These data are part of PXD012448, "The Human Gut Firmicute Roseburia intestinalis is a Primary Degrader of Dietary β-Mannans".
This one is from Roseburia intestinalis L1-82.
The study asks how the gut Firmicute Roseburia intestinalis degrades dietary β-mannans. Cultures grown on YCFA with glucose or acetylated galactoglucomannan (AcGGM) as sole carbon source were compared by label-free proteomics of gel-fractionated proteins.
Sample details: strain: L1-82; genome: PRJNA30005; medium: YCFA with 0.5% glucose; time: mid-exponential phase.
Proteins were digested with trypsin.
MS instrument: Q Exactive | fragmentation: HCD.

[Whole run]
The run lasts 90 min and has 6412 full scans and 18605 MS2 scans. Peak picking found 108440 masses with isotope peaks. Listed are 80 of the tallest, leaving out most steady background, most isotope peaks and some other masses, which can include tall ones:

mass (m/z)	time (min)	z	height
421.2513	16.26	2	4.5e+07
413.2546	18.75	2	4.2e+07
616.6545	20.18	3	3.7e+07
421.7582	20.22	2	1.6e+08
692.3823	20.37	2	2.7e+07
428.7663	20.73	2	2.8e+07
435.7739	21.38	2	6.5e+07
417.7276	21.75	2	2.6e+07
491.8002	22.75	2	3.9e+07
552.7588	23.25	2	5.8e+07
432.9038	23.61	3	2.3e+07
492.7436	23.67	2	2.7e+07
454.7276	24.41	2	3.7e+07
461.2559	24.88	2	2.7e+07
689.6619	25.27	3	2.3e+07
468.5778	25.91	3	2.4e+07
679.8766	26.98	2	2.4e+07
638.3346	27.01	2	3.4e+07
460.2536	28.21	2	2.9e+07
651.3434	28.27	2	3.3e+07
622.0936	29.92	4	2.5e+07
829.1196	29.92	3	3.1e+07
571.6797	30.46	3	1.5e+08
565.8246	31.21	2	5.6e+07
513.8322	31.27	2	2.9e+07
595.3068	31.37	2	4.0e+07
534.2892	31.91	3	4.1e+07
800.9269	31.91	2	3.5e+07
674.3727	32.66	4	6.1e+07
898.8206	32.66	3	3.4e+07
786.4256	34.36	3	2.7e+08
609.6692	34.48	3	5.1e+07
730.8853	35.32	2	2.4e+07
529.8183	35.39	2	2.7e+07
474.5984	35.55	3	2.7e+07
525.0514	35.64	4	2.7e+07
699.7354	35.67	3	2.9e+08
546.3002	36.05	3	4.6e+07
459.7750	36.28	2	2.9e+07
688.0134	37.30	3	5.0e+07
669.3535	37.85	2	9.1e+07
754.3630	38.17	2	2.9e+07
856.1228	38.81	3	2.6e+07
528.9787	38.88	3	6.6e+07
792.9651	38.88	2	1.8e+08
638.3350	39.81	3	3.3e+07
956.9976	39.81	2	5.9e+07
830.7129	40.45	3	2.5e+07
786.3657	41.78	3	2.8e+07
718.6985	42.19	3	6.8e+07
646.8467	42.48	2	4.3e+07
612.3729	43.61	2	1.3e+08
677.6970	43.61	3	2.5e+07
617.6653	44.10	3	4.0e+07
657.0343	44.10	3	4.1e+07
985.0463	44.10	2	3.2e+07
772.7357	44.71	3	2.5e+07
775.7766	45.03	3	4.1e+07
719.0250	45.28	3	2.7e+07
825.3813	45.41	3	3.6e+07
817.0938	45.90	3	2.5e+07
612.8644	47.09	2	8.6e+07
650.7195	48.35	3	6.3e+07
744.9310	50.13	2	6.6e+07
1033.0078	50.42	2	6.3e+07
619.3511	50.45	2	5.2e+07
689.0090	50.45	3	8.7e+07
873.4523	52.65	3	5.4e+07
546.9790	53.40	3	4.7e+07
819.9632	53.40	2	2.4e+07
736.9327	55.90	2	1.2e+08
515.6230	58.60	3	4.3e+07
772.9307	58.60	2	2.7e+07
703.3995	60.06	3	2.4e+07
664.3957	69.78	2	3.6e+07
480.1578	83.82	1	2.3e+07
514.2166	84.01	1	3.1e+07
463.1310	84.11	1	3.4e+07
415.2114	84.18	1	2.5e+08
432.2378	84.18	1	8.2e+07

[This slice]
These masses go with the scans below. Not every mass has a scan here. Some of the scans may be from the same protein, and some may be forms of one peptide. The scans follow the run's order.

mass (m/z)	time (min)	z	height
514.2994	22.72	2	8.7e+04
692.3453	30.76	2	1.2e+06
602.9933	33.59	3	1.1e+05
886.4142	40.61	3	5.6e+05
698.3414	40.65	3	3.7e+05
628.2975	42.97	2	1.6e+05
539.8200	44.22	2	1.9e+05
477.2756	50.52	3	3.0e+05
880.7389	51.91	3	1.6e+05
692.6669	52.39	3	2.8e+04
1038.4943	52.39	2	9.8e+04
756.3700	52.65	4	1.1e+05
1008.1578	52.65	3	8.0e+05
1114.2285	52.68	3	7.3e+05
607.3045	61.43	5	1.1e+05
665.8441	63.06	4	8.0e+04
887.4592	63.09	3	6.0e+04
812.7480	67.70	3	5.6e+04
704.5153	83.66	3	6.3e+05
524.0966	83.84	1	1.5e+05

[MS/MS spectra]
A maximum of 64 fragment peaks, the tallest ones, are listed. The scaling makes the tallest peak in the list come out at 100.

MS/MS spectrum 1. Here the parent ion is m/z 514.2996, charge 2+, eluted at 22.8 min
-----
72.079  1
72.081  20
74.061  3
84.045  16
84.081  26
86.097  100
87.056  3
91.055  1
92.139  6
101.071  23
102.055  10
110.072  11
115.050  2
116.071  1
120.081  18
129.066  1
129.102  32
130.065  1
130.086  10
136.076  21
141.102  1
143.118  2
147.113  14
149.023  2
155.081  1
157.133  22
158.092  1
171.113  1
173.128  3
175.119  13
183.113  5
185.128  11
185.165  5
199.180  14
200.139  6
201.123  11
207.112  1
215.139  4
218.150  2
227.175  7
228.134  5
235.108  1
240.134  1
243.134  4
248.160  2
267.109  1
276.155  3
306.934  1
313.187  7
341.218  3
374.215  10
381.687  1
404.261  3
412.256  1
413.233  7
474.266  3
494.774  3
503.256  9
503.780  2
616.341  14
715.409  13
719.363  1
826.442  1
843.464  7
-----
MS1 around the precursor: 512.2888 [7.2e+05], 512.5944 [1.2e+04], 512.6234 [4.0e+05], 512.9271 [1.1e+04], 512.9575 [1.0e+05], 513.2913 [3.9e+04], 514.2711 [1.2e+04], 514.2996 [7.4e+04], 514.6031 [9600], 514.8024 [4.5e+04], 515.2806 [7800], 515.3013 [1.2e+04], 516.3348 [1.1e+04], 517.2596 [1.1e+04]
Peptide: ALQVLEGAAR - 0.99
Source protein: ATP-dependent Clp protease ATP-binding subunit ClpC (clpC, C7G8T4)
Fragment annotation: 86.10 is Imm-L/I; 101.07 is Imm-Q; 157.13 is a2; 72.08 is Imm-V; 84.05 is Imm-E-H2O; 616.34 is y6; 175.12 is y1; 715.41 is y7; 185.13 is b2; 374.22 is y4; 102.06 is Imm-E; 503.26 is y5; 313.19 is b3; 413.23 is y8-H2O++; 843.46 is y8; 200.14 is QV-CO internal; 228.13 is QV internal; 243.13 is LE internal; 215.14 is LE-CO internal; 341.22 is LQV internal; 129.07 is GA internal; 412.26 is b4; 826.44 is y8-NH3; 158.09 is y1-NH3

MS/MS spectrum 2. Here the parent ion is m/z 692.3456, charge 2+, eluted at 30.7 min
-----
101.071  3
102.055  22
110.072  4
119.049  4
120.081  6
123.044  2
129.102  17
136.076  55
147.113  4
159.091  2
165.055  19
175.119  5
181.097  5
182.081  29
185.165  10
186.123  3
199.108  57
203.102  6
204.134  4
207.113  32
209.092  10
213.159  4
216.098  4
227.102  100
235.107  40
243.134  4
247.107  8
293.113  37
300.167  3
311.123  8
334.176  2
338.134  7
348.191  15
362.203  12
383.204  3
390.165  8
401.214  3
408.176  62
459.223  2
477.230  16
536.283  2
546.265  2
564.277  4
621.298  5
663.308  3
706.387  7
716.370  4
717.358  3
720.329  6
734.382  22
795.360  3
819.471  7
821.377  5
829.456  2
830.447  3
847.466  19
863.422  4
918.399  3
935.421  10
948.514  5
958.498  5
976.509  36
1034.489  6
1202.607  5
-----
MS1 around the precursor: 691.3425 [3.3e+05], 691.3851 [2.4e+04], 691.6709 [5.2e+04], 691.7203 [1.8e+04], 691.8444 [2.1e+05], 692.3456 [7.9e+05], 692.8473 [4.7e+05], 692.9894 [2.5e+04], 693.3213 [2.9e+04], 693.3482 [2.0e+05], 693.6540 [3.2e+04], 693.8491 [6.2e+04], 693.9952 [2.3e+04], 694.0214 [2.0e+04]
Peptide: KGNTYGLIEPEY - 0.99
Source protein: Ribosome hibernation promoting factor (raiA, C7G8P2)
Fragment annotation: 227.10 is EP internal; 408.18 is y3; 199.11 is EP-CO internal; 136.08 is Imm-Y; 293.11 is y2-H2O; 976.51 is b9; 182.08 is y1; 102.06 is Imm-E; 734.38 is b7; 847.47 is b8; 209.09 is EP-H2O internal; 311.12 is y2; 390.17 is y3-H2O; 819.47 is a8; 706.39 is a7; 621.30 is b6; 948.51 is a9; 1202.61 is b11; 958.50 is b9-H2O; 564.28 is b5; 243.13 is IE internal; 716.37 is b7-H2O; 216.10 is NT internal; 717.36 is b7-NH3; 186.12 is b2; 401.21 is b4; 830.45 is b8-NH3; 383.20 is b4-H2O; 300.17 is b3; 536.28 is a5; 546.27 is b5-H2O; 829.46 is b8-H2O; 334.18 is YGL internal

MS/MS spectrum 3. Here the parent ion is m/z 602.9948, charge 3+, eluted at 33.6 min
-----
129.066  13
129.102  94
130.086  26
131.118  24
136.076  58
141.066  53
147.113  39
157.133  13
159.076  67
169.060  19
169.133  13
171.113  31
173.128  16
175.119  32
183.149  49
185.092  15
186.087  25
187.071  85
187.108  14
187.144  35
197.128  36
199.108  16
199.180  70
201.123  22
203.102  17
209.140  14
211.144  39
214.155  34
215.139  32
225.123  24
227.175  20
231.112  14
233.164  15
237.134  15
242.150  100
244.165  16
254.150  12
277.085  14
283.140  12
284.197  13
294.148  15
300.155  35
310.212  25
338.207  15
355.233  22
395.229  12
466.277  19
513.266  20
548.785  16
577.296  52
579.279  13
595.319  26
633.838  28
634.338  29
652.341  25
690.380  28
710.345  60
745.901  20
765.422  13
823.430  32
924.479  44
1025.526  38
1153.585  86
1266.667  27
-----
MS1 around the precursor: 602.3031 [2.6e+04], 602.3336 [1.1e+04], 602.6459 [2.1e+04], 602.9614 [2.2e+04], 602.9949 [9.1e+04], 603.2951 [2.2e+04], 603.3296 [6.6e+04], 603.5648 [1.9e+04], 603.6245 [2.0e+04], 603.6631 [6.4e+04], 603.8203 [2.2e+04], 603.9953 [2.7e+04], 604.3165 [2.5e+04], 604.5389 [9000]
Peptide: GELQLIGATTIDEYRK - 0.99
Source protein: ATP-dependent Clp protease ATP-binding subunit ClpC (clpC, C7G8T4)
Fragment annotation: 242.15 is LQ internal; 129.10 is y1-H2O; 1153.59 is y10; 187.07 is b2; 199.18 is LI-CO internal; 159.08 is a2; 710.35 is y5; 136.08 is Imm-Y; 577.30 is y10++; 924.48 is y7; 147.11 is y1; 1025.53 is y8; 197.13 is TI-H2O internal; 187.14 is TI-CO internal; 300.16 is b3; 214.16 is LQ-CO internal; 215.14 is TI internal; 823.43 is y6; 171.11 is IG internal; 634.34 is y11++ isotope; 633.84 is y11++; 690.38 is y12++; 1266.67 is y11; 130.09 is y1-NH3; 595.32 is y4; 355.23 is LQL internal; 227.18 is LI internal; 745.90 is y13-NH3++; 513.27 is y8++; 466.28 is y3; 169.06 is b2-H2O; 203.10 is TT internal; 548.79 is y9++; 185.09 is TT-H2O internal; 284.20 is LIG internal; 129.07 is GA internal

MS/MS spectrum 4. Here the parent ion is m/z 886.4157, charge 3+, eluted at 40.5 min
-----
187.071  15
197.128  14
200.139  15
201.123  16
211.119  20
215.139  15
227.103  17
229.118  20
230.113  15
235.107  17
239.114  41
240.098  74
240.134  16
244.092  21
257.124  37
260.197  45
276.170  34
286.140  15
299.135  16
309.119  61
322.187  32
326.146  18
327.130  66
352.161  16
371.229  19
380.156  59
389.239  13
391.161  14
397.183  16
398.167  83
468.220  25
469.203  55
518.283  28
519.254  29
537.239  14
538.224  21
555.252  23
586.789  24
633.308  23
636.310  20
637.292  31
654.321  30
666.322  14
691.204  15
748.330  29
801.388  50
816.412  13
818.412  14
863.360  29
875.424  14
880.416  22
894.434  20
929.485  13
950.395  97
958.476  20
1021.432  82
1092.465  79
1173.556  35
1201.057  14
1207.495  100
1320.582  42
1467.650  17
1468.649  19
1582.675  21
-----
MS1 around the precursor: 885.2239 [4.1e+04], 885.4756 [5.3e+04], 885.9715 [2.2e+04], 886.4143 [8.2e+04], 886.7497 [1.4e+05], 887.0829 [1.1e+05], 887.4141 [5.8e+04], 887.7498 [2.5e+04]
Peptide: QQSAASVFKQDFLDAASDDDEEIK - 0.99
Source protein: Ribosome hibernation promoting factor (raiA, C7G8P2)
Fragment annotation: 1207.50 is y11; 950.40 is y8; 398.17 is b4-NH3; 1021.43 is y9; 1092.47 is y10; 240.10 is b2-NH3; 327.13 is b3-NH3; 469.20 is b5-NH3; 801.39 is b8-H2O; 260.20 is y2; 1320.58 is y12; 239.11 is b2-H2O; 257.12 is b2; 1173.56 is b11-NH3; 276.17 is FK internal; 654.32 is b7-H2O; 519.25 is FKQD internal; 748.33 is y6; 863.36 is y7; 518.28 is y4; 468.22 is b5-H2O; 586.79 is b11-H2O++; 555.25 is b6-H2O; 633.31 is y5; 880.42 is precursor-H2O+++; 538.22 is y10-NH3++; 1582.68 is y14; 244.09 is QD internal; 229.12 is LD internal; 1468.65 is y13 isotope; 371.23 is y3-H2O; 326.15 is b3-H2O; 1467.65 is y13; 397.18 is b4-H2O; 201.12 is LD-CO internal; 187.07 is DA internal; 230.11 is SAA internal; 1201.06 is y22++; 391.16 is QDF internal; 929.49 is b9-H2O; 389.24 is y3

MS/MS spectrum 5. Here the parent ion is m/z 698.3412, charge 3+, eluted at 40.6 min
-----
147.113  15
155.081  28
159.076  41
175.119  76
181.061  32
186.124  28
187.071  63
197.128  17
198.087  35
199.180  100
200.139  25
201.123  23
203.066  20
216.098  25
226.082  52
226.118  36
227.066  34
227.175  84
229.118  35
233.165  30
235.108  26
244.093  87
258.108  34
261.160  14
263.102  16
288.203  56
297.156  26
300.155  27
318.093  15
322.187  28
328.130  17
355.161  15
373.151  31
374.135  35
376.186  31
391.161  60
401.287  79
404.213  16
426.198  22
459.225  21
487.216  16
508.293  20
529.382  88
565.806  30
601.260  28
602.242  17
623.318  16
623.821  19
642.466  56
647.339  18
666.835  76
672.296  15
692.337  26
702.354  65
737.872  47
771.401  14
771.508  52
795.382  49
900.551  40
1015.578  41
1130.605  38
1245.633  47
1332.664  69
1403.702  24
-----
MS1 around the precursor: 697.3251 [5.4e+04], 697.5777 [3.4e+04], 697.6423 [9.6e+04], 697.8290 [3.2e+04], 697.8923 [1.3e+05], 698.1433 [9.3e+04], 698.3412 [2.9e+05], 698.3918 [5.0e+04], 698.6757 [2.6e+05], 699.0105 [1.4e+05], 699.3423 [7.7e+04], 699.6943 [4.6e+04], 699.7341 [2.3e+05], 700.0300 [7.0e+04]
Peptide: QDFLDAASDDDEEIKIIR - 0.99
Source protein: Ribosome hibernation promoting factor (raiA, C7G8P2)
Fragment annotation: 199.18 is II-CO internal; 529.38 is y4; 244.09 is b2; 227.18 is II internal; 401.29 is y3; 175.12 is y1; 666.84 is y11++; 1332.66 is y11; 702.35 is y12++; 187.07 is DA internal; 391.16 is b3; 642.47 is y5; 288.20 is y2; 771.51 is y6; 226.08 is b2-H2O; 795.38 is y14++; 737.87 is y13++; 1245.63 is y10; 159.08 is AS internal; 1015.58 is y8; 900.55 is y7; 1130.61 is y9; 374.14 is b3-NH3; 229.12 is LD internal; 227.07 is b2-NH3; 258.11 is DAA internal; 376.19 is DFL internal; 373.15 is b3-H2O; 233.17 is FL-CO internal; 565.81 is y9++; 601.26 is b5-H2O; 300.16 is LDA internal; 692.34 is precursor-H2O+++; 235.11 is DF-CO internal; 216.10 is a2; 1403.70 is y12; 201.12 is LD-CO internal; 508.29 is y8++; 203.07 is SD internal; 623.82 is y10++ isotope; 602.24 is b5-NH3; 263.10 is DF internal; 487.22 is b4-NH3; 623.32 is y10++; 672.30 is b6-H2O; 318.09 is SDD internal; 261.16 is FL internal

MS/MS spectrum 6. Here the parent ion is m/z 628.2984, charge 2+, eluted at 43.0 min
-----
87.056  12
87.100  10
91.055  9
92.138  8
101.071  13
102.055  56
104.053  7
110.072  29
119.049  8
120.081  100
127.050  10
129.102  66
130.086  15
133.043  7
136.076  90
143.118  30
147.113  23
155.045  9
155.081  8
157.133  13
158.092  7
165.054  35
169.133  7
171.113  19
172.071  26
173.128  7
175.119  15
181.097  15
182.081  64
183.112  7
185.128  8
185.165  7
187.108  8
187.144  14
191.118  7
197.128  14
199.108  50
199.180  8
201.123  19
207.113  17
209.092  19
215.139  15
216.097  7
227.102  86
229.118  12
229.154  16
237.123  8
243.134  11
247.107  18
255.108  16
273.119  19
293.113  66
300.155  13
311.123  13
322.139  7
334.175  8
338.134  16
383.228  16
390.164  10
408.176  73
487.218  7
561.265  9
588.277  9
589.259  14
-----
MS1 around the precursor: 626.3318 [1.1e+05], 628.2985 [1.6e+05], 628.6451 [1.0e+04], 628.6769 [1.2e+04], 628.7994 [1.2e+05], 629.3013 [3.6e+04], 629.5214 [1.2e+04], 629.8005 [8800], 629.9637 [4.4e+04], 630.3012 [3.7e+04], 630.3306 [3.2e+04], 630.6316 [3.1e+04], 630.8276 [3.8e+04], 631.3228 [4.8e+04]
Relative to scan 2, this peptide measures about 128.09 Da lighter. Shared peaks include scan 2's y1, y2 and y3. Moved by the same mass: that scan's b3 to 172.07 (b2 here), b4 to 273.12 (b3 here).
Peptide: GNTYGLIEPEY - 0.99
Source protein: Ribosome hibernation promoting factor (raiA, C7G8P2)
Fragment annotation: 136.08 is Imm-Y; 408.18 is y3; 293.11 is y2-H2O; 182.08 is y1; 102.06 is Imm-E; 172.07 is b2; 273.12 is b3; 255.11 is b3-H2O; 589.26 is b6-NH3; 311.12 is y2; 87.06 is Imm-N; 390.16 is y3-H2O; 588.28 is b6-H2O; 155.05 is b2-NH3; 334.18 is YGL internal; 322.14 is TYG internal

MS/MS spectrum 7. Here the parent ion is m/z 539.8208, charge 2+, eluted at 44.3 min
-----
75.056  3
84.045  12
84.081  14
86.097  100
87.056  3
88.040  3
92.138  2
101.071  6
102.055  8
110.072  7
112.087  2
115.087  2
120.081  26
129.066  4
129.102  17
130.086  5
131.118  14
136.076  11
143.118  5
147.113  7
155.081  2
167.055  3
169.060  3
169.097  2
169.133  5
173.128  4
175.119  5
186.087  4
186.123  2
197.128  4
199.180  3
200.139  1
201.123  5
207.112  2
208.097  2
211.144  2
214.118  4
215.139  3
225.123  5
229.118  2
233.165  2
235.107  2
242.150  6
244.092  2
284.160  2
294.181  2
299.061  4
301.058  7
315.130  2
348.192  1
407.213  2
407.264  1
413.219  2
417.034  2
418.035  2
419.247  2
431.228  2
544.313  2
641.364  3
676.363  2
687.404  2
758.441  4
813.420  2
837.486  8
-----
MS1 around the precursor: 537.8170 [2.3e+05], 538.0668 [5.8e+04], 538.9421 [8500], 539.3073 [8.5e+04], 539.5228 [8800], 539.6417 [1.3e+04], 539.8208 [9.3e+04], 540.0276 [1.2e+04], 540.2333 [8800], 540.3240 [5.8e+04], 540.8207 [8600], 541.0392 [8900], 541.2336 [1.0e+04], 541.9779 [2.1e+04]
Peptide: LQPVSFLFK - 0.99
Source protein: Peptidase S74 domain-containing protein (RIL182_02231, A0AAQ2UBQ9)
Fragment annotation: 86.10 is Imm-L/I; 120.08 is Imm-F; 129.10 is y1-H2O; 84.08 is Imm-K-NH3; 84.05 is Imm-Q-NH3; 837.49 is y7; 147.11 is y1; 242.15 is b2; 101.07 is Imm-Q; 130.09 is y1-NH3; 225.12 is b2-NH3; 169.13 is PV-CO internal; 197.13 is PV internal; 641.36 is y5; 207.11 is SF-CO internal; 284.16 is PVS internal; 294.18 is y2; 235.11 is SF internal; 431.23 is PVSF internal; 419.25 is y7++; 544.31 is PVSFL internal; 348.19 is SFL internal; 407.26 is y3

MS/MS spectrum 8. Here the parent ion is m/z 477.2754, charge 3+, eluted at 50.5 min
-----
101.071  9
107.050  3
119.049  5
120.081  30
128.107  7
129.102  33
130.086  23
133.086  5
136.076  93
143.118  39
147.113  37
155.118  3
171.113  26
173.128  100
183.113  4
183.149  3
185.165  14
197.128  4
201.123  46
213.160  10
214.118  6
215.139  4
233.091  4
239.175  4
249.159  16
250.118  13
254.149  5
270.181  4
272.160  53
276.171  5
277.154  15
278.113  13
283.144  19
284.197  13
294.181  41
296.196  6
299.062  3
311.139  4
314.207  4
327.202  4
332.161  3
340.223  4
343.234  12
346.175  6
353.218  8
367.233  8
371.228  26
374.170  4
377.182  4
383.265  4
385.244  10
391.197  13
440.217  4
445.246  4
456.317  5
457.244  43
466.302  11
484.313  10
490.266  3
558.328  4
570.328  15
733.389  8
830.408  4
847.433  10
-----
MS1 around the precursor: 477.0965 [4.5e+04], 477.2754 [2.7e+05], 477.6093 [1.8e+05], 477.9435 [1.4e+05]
Peptide: no reliable match

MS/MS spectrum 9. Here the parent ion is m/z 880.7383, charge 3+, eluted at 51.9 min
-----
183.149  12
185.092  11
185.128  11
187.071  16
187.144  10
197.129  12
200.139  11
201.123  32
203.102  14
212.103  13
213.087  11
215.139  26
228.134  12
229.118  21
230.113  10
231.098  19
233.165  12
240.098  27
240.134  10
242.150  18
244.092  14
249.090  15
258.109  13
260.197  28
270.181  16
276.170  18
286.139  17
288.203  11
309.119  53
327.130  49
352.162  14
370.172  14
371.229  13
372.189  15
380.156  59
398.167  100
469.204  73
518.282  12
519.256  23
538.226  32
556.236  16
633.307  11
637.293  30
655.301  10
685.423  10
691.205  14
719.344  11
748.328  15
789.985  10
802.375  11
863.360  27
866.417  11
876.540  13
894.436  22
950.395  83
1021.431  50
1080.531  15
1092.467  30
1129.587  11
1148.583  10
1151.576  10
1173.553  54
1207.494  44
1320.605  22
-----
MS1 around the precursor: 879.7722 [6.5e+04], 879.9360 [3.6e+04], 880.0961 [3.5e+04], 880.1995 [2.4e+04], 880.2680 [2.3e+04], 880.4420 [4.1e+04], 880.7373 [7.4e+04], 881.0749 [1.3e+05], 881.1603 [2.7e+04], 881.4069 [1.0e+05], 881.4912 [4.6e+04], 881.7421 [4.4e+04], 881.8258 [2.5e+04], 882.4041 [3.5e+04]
Relative to scan 4, the neutral mass is about 17.03 Da lighter. The peaks in common include scan 4's y4, y5, y6, y7, y8, y9, y10 and y11. Moved by the same mass: that scan's b2 to 240.10.
Peptide: (pyro)-QQSAASVFKQDFLDAASDDDEEIK - 0.99
Source protein: Ribosome hibernation promoting factor (raiA, C7G8P2)
Fragment annotation: 398.17 is b4; 950.40 is y8; 469.20 is b5; 380.16 is b4-H2O; 1173.55 is b11; 309.12 is b3-H2O; 1021.43 is y9; 327.13 is b3; 1207.49 is y11; 538.23 is b6-H2O; 201.12 is LD-CO internal; 637.29 is b7-H2O; 1092.47 is y10; 260.20 is y2; 240.10 is b2; 863.36 is y7; 519.26 is FKQD internal; 1320.61 is precursor++; 229.12 is LD internal; 276.17 is FK internal; 556.24 is b6; 187.07 is DA internal; 748.33 is y6; 372.19 is KQD internal; 244.09 is QD internal; 370.17 is a4; 258.11 is DAA internal; 371.23 is y3-H2O; 212.10 is a2; 518.28 is y4; 633.31 is y5; 802.38 is b8; 230.11 is SAA internal; 655.30 is b7

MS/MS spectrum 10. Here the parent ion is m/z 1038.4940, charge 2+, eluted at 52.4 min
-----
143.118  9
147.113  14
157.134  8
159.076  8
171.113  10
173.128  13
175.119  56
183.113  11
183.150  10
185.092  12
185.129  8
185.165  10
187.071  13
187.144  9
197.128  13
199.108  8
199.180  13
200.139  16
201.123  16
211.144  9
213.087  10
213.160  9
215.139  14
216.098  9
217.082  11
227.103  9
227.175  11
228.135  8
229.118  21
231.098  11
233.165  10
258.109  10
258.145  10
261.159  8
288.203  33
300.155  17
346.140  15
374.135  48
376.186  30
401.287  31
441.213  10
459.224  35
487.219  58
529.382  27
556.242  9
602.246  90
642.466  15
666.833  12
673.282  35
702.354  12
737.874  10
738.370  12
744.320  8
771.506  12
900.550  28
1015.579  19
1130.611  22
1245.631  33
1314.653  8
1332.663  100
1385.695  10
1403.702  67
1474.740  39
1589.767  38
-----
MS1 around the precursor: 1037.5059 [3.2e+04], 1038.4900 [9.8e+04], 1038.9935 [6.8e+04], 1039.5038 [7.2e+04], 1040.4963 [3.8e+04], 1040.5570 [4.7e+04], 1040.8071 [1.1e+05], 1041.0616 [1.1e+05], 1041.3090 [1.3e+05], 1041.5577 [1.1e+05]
Relative to scan 5, this peptide measures about 17.03 Da lighter. Shared peaks include that scan's y8, y9, y10, y11, y11++, y12, y12++ and y13++. Shifted by that mass: scan 5's b3 to 374.14.
Peptide: (pyro)-QDFLDAASDDDEEIKIIR - 0.99
Source protein: Ribosome hibernation promoting factor (raiA, C7G8P2)
Fragment annotation: 1332.66 is y11; 602.25 is b5; 1403.70 is y12; 487.22 is b4; 175.12 is y1; 374.14 is b3; 1474.74 is y13; 1589.77 is y14; 459.22 is a4; 673.28 is b6; 1245.63 is y10; 288.20 is y2; 401.29 is y3; 376.19 is DFL internal; 900.55 is y7; 529.38 is y4; 1130.61 is y9; 229.12 is LD internal; 1015.58 is y8; 300.16 is LDA internal; 201.12 is LD-CO internal; 346.14 is a3; 642.47 is y5; 187.07 is DA internal; 199.18 is II-CO internal; 666.83 is y11++; 702.35 is y12++; 771.51 is y6; 738.37 is y13++ isotope; 227.18 is II internal; 737.87 is y13++; 1385.70 is y12-H2O; 233.17 is FL-CO internal; 258.11 is DAA internal; 159.08 is AS internal; 261.16 is FL internal; 744.32 is b7; 1314.65 is y11-H2O

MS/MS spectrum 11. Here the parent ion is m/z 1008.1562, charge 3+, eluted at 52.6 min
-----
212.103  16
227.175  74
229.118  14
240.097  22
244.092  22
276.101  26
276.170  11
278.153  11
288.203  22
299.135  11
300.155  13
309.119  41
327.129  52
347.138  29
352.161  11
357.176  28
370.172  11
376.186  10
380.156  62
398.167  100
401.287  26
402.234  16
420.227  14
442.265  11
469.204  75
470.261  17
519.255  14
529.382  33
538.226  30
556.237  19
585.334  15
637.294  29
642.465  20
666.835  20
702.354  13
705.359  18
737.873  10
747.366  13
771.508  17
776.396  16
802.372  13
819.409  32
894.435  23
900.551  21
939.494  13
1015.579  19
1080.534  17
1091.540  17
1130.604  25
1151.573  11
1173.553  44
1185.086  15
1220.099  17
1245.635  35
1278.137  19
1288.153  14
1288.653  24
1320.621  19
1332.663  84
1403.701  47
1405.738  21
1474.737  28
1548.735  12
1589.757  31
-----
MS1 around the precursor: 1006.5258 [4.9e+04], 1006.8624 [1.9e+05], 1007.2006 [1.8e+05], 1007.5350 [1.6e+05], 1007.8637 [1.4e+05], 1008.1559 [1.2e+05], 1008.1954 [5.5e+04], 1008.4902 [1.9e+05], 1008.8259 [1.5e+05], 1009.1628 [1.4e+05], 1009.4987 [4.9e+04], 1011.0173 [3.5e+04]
Against scan 9, this peptide measures about 382.25 Da heavier. The peaks in common include scan 9's b2, b3, b4, b5, b6, b8 and b11. Moved by the same mass: that scan's y2 to 642.47 (y5 here), y4 to 900.55 (y7 here), y5 to 1015.58 (y8 here), y6 to 1130.60 (y9 here), y7 to 1245.64 (y10 here).
Peptide: (pyro)-QQSAASVFKQDFLDAASDDDEEIKIIR - 0.99
Source protein: Ribosome hibernation promoting factor (raiA, C7G8P2)
Fragment annotation: 398.17 is b4; 1332.66 is y11; 469.20 is b5; 227.18 is II internal; 380.16 is b4-H2O; 327.13 is b3; 1403.70 is y12; 1173.55 is b11; 309.12 is b3-H2O; 1245.64 is y10; 529.38 is y4; 1589.76 is y14; 538.23 is b6-H2O; 637.29 is b7-H2O; 1474.74 is y13; 401.29 is y3; 1130.60 is y9; 240.10 is b2; 288.20 is y2; 244.09 is QD internal; 900.55 is y7; 666.84 is y11++; 642.47 is y5; 1015.58 is y8; 556.24 is b6; 1320.62 is b12; 771.51 is y6; 212.10 is a2; 519.26 is FKQD internal; 229.12 is LD internal; 702.35 is y12++; 300.16 is LDA internal; 802.37 is b8; 1548.74 is b14; 276.17 is FK internal; 370.17 is a4; 299.14 is a3; 442.27 is y7-NH3++; 376.19 is DFL internal; 737.87 is y13++

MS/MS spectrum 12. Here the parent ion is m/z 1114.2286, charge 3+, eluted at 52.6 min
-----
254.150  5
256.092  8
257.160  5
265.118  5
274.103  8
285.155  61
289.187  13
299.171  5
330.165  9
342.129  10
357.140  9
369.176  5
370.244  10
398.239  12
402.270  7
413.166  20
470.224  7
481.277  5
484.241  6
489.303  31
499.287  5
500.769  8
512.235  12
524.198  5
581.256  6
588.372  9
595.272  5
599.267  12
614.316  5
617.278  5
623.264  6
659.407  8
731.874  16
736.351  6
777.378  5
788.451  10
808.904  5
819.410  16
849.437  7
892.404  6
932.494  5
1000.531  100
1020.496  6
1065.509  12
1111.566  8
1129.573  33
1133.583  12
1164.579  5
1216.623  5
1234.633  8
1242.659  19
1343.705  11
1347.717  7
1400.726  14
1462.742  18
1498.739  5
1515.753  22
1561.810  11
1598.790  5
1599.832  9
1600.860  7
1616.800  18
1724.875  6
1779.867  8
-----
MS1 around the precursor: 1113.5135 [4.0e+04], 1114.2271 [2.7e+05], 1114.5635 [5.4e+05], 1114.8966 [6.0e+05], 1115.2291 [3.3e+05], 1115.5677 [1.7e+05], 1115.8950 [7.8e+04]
Peptide: no peptide assigned

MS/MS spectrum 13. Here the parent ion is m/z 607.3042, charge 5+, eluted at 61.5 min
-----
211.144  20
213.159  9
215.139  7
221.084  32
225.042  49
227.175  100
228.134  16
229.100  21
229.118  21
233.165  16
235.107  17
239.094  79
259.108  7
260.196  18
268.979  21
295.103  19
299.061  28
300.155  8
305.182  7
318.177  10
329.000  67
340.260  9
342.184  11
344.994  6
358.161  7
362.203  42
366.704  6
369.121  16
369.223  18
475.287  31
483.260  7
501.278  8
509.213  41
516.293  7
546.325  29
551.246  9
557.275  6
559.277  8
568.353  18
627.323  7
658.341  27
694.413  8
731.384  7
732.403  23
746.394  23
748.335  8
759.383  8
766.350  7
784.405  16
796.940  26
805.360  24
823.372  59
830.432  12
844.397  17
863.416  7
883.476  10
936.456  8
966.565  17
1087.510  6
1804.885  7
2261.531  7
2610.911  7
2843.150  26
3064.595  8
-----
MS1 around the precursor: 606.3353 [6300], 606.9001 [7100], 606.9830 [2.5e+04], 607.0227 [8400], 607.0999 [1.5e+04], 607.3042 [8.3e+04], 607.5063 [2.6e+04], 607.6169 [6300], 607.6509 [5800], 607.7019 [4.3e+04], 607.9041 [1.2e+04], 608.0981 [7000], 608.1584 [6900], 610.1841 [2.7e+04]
Peptide: none found

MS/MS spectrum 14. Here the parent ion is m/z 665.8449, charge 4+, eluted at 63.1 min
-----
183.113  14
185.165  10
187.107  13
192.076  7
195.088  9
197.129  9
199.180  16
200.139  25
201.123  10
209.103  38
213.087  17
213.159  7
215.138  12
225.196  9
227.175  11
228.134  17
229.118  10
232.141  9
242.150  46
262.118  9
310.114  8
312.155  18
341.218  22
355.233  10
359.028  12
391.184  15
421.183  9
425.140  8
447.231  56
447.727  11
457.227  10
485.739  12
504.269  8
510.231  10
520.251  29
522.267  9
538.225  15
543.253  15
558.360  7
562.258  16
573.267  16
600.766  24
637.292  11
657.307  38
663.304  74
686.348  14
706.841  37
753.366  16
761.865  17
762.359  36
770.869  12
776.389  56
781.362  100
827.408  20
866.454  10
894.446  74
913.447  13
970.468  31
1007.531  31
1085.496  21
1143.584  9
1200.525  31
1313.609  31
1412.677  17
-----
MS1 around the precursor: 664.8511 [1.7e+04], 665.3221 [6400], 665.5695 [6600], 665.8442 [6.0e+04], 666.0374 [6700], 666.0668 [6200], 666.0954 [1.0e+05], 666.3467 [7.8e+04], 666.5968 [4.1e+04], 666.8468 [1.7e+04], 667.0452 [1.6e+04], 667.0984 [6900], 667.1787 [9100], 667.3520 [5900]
Peptide: AHPDVFNILLQVLDDGHITDSQGR - 0.99
Source protein: ATP-dependent Clp protease ATP-binding subunit ClpC (clpC, C7G8T4)
Fragment annotation: 781.36 is b7; 894.45 is b8; 663.30 is y6; 776.39 is y7; 447.23 is y4; 242.15 is LQ internal; 657.31 is y12++; 209.10 is b2; 706.84 is y13++; 762.36 is y14-NH3++; 970.47 is y9; 1007.53 is b9; 1200.53 is y11; 1313.61 is y12; 520.25 is b5; 200.14 is NI-CO internal; 600.77 is y11++; 341.22 is NIL internal; 1085.50 is y10; 827.41 is y15++; 312.16 is PDV internal; 213.09 is PD internal; 1412.68 is y13; 761.87 is y14-H2O++; 228.13 is NI internal; 753.37 is a7; 199.18 is IL-CO internal; 562.26 is y5; 573.27 is PDVFN internal; 543.25 is y10++; 391.18 is b7++; 686.35 is PDVFNI internal; 913.45 is y8; 485.74 is y9++; 770.87 is y14++; 215.14 is IT internal; 227.18 is IL internal; 447.73 is b8++; 355.23 is LLQ internal; 866.45 is a8; 229.12 is LD internal; 185.17 is VL-CO internal; 457.23 is y8++; 201.12 is LD-CO internal; 232.14 is y2; 262.12 is FN internal; 421.18 is b4; 195.09 is GH internal; 197.13 is IT-H2O internal; 425.14 is DDGH internal; 504.27 is b9++; 310.11 is DGH internal; 213.16 is VL internal

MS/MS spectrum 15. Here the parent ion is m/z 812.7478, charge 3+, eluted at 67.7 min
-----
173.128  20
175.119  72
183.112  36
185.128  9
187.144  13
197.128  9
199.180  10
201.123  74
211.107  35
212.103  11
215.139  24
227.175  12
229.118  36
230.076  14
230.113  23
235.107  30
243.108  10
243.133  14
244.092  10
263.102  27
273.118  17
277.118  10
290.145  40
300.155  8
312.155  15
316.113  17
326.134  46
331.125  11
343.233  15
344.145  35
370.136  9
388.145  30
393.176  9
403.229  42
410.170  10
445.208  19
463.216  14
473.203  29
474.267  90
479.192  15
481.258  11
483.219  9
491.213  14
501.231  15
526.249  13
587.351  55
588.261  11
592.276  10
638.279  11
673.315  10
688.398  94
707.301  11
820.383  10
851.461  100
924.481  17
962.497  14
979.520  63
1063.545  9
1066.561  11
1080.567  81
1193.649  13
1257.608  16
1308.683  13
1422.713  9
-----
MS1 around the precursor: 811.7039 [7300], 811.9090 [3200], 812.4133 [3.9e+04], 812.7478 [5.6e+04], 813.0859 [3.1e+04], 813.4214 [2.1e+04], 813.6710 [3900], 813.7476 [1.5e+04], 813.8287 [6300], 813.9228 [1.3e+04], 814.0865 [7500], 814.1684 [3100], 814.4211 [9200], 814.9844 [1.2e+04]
Peptide: unknown

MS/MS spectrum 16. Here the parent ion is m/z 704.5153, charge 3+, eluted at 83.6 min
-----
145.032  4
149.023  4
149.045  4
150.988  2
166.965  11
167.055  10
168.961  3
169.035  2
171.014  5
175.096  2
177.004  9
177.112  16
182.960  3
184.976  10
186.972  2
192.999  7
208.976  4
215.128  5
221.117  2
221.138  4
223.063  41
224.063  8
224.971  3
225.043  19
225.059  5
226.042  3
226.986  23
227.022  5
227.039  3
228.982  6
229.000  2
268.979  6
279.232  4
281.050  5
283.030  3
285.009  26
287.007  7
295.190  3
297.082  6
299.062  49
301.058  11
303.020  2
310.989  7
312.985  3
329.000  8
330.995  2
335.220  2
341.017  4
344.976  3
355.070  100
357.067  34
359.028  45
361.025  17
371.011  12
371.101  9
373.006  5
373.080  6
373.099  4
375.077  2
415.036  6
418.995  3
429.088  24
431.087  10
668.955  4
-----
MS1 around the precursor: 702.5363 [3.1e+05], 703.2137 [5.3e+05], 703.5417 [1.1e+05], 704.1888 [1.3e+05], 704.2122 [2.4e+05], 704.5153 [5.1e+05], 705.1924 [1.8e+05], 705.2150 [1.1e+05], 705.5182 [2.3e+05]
Peptide: unassigned

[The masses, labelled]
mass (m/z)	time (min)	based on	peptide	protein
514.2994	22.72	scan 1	ALQVLEGAAR	clpC
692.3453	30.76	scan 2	KGNTYGLIEPEY	raiA
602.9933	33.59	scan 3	GELQLIGATTIDEYRK	clpC
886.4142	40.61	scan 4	QQSAASVFKQDFLDAASDDDEEIK	raiA
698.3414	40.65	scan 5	QDFLDAASDDDEEIKIIR	raiA
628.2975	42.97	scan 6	GNTYGLIEPEY	raiA
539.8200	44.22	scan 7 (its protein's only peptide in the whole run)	LQPVSFLFK	Peptidase S74 domain-containing protein (A0AAQ2UBQ9) (rests on one peptide)
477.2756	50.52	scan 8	not assigned	-
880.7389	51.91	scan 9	(pyro)-QQSAASVFKQDFLDAASDDDEEIK	raiA
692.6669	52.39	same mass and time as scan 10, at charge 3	(pyro)-QDFLDAASDDDEEIKIIR	raiA
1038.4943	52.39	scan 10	(pyro)-QDFLDAASDDDEEIKIIR	raiA
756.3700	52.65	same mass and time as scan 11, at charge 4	(pyro)-QQSAASVFKQDFLDAASDDDEEIKIIR	raiA
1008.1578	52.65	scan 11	(pyro)-QQSAASVFKQDFLDAASDDDEEIKIIR	raiA
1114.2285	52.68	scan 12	not assigned	-
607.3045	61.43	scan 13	not assigned	-
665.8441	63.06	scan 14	AHPDVFNILLQVLDDGHITDSQGR	clpC
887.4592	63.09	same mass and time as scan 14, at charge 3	AHPDVFNILLQVLDDGHITDSQGR	clpC
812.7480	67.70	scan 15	not assigned	-
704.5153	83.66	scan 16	not assigned	-
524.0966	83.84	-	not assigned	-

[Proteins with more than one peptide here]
- Scans 1, 3 and 14: 3 peptides of ATP-dependent Clp protease ATP-binding subunit ClpC (clpC, C7G8T4). These scans cover residues 85-94, 314-329 and 629-652 of its 815 residues.
- Scans 2, 4, 5, 6, 9, 10 and 11: 5 peptides of Ribosome hibernation promoting factor (raiA, C7G8P2). These scans cover residues 96-122 and 165-176 of its 176 residues.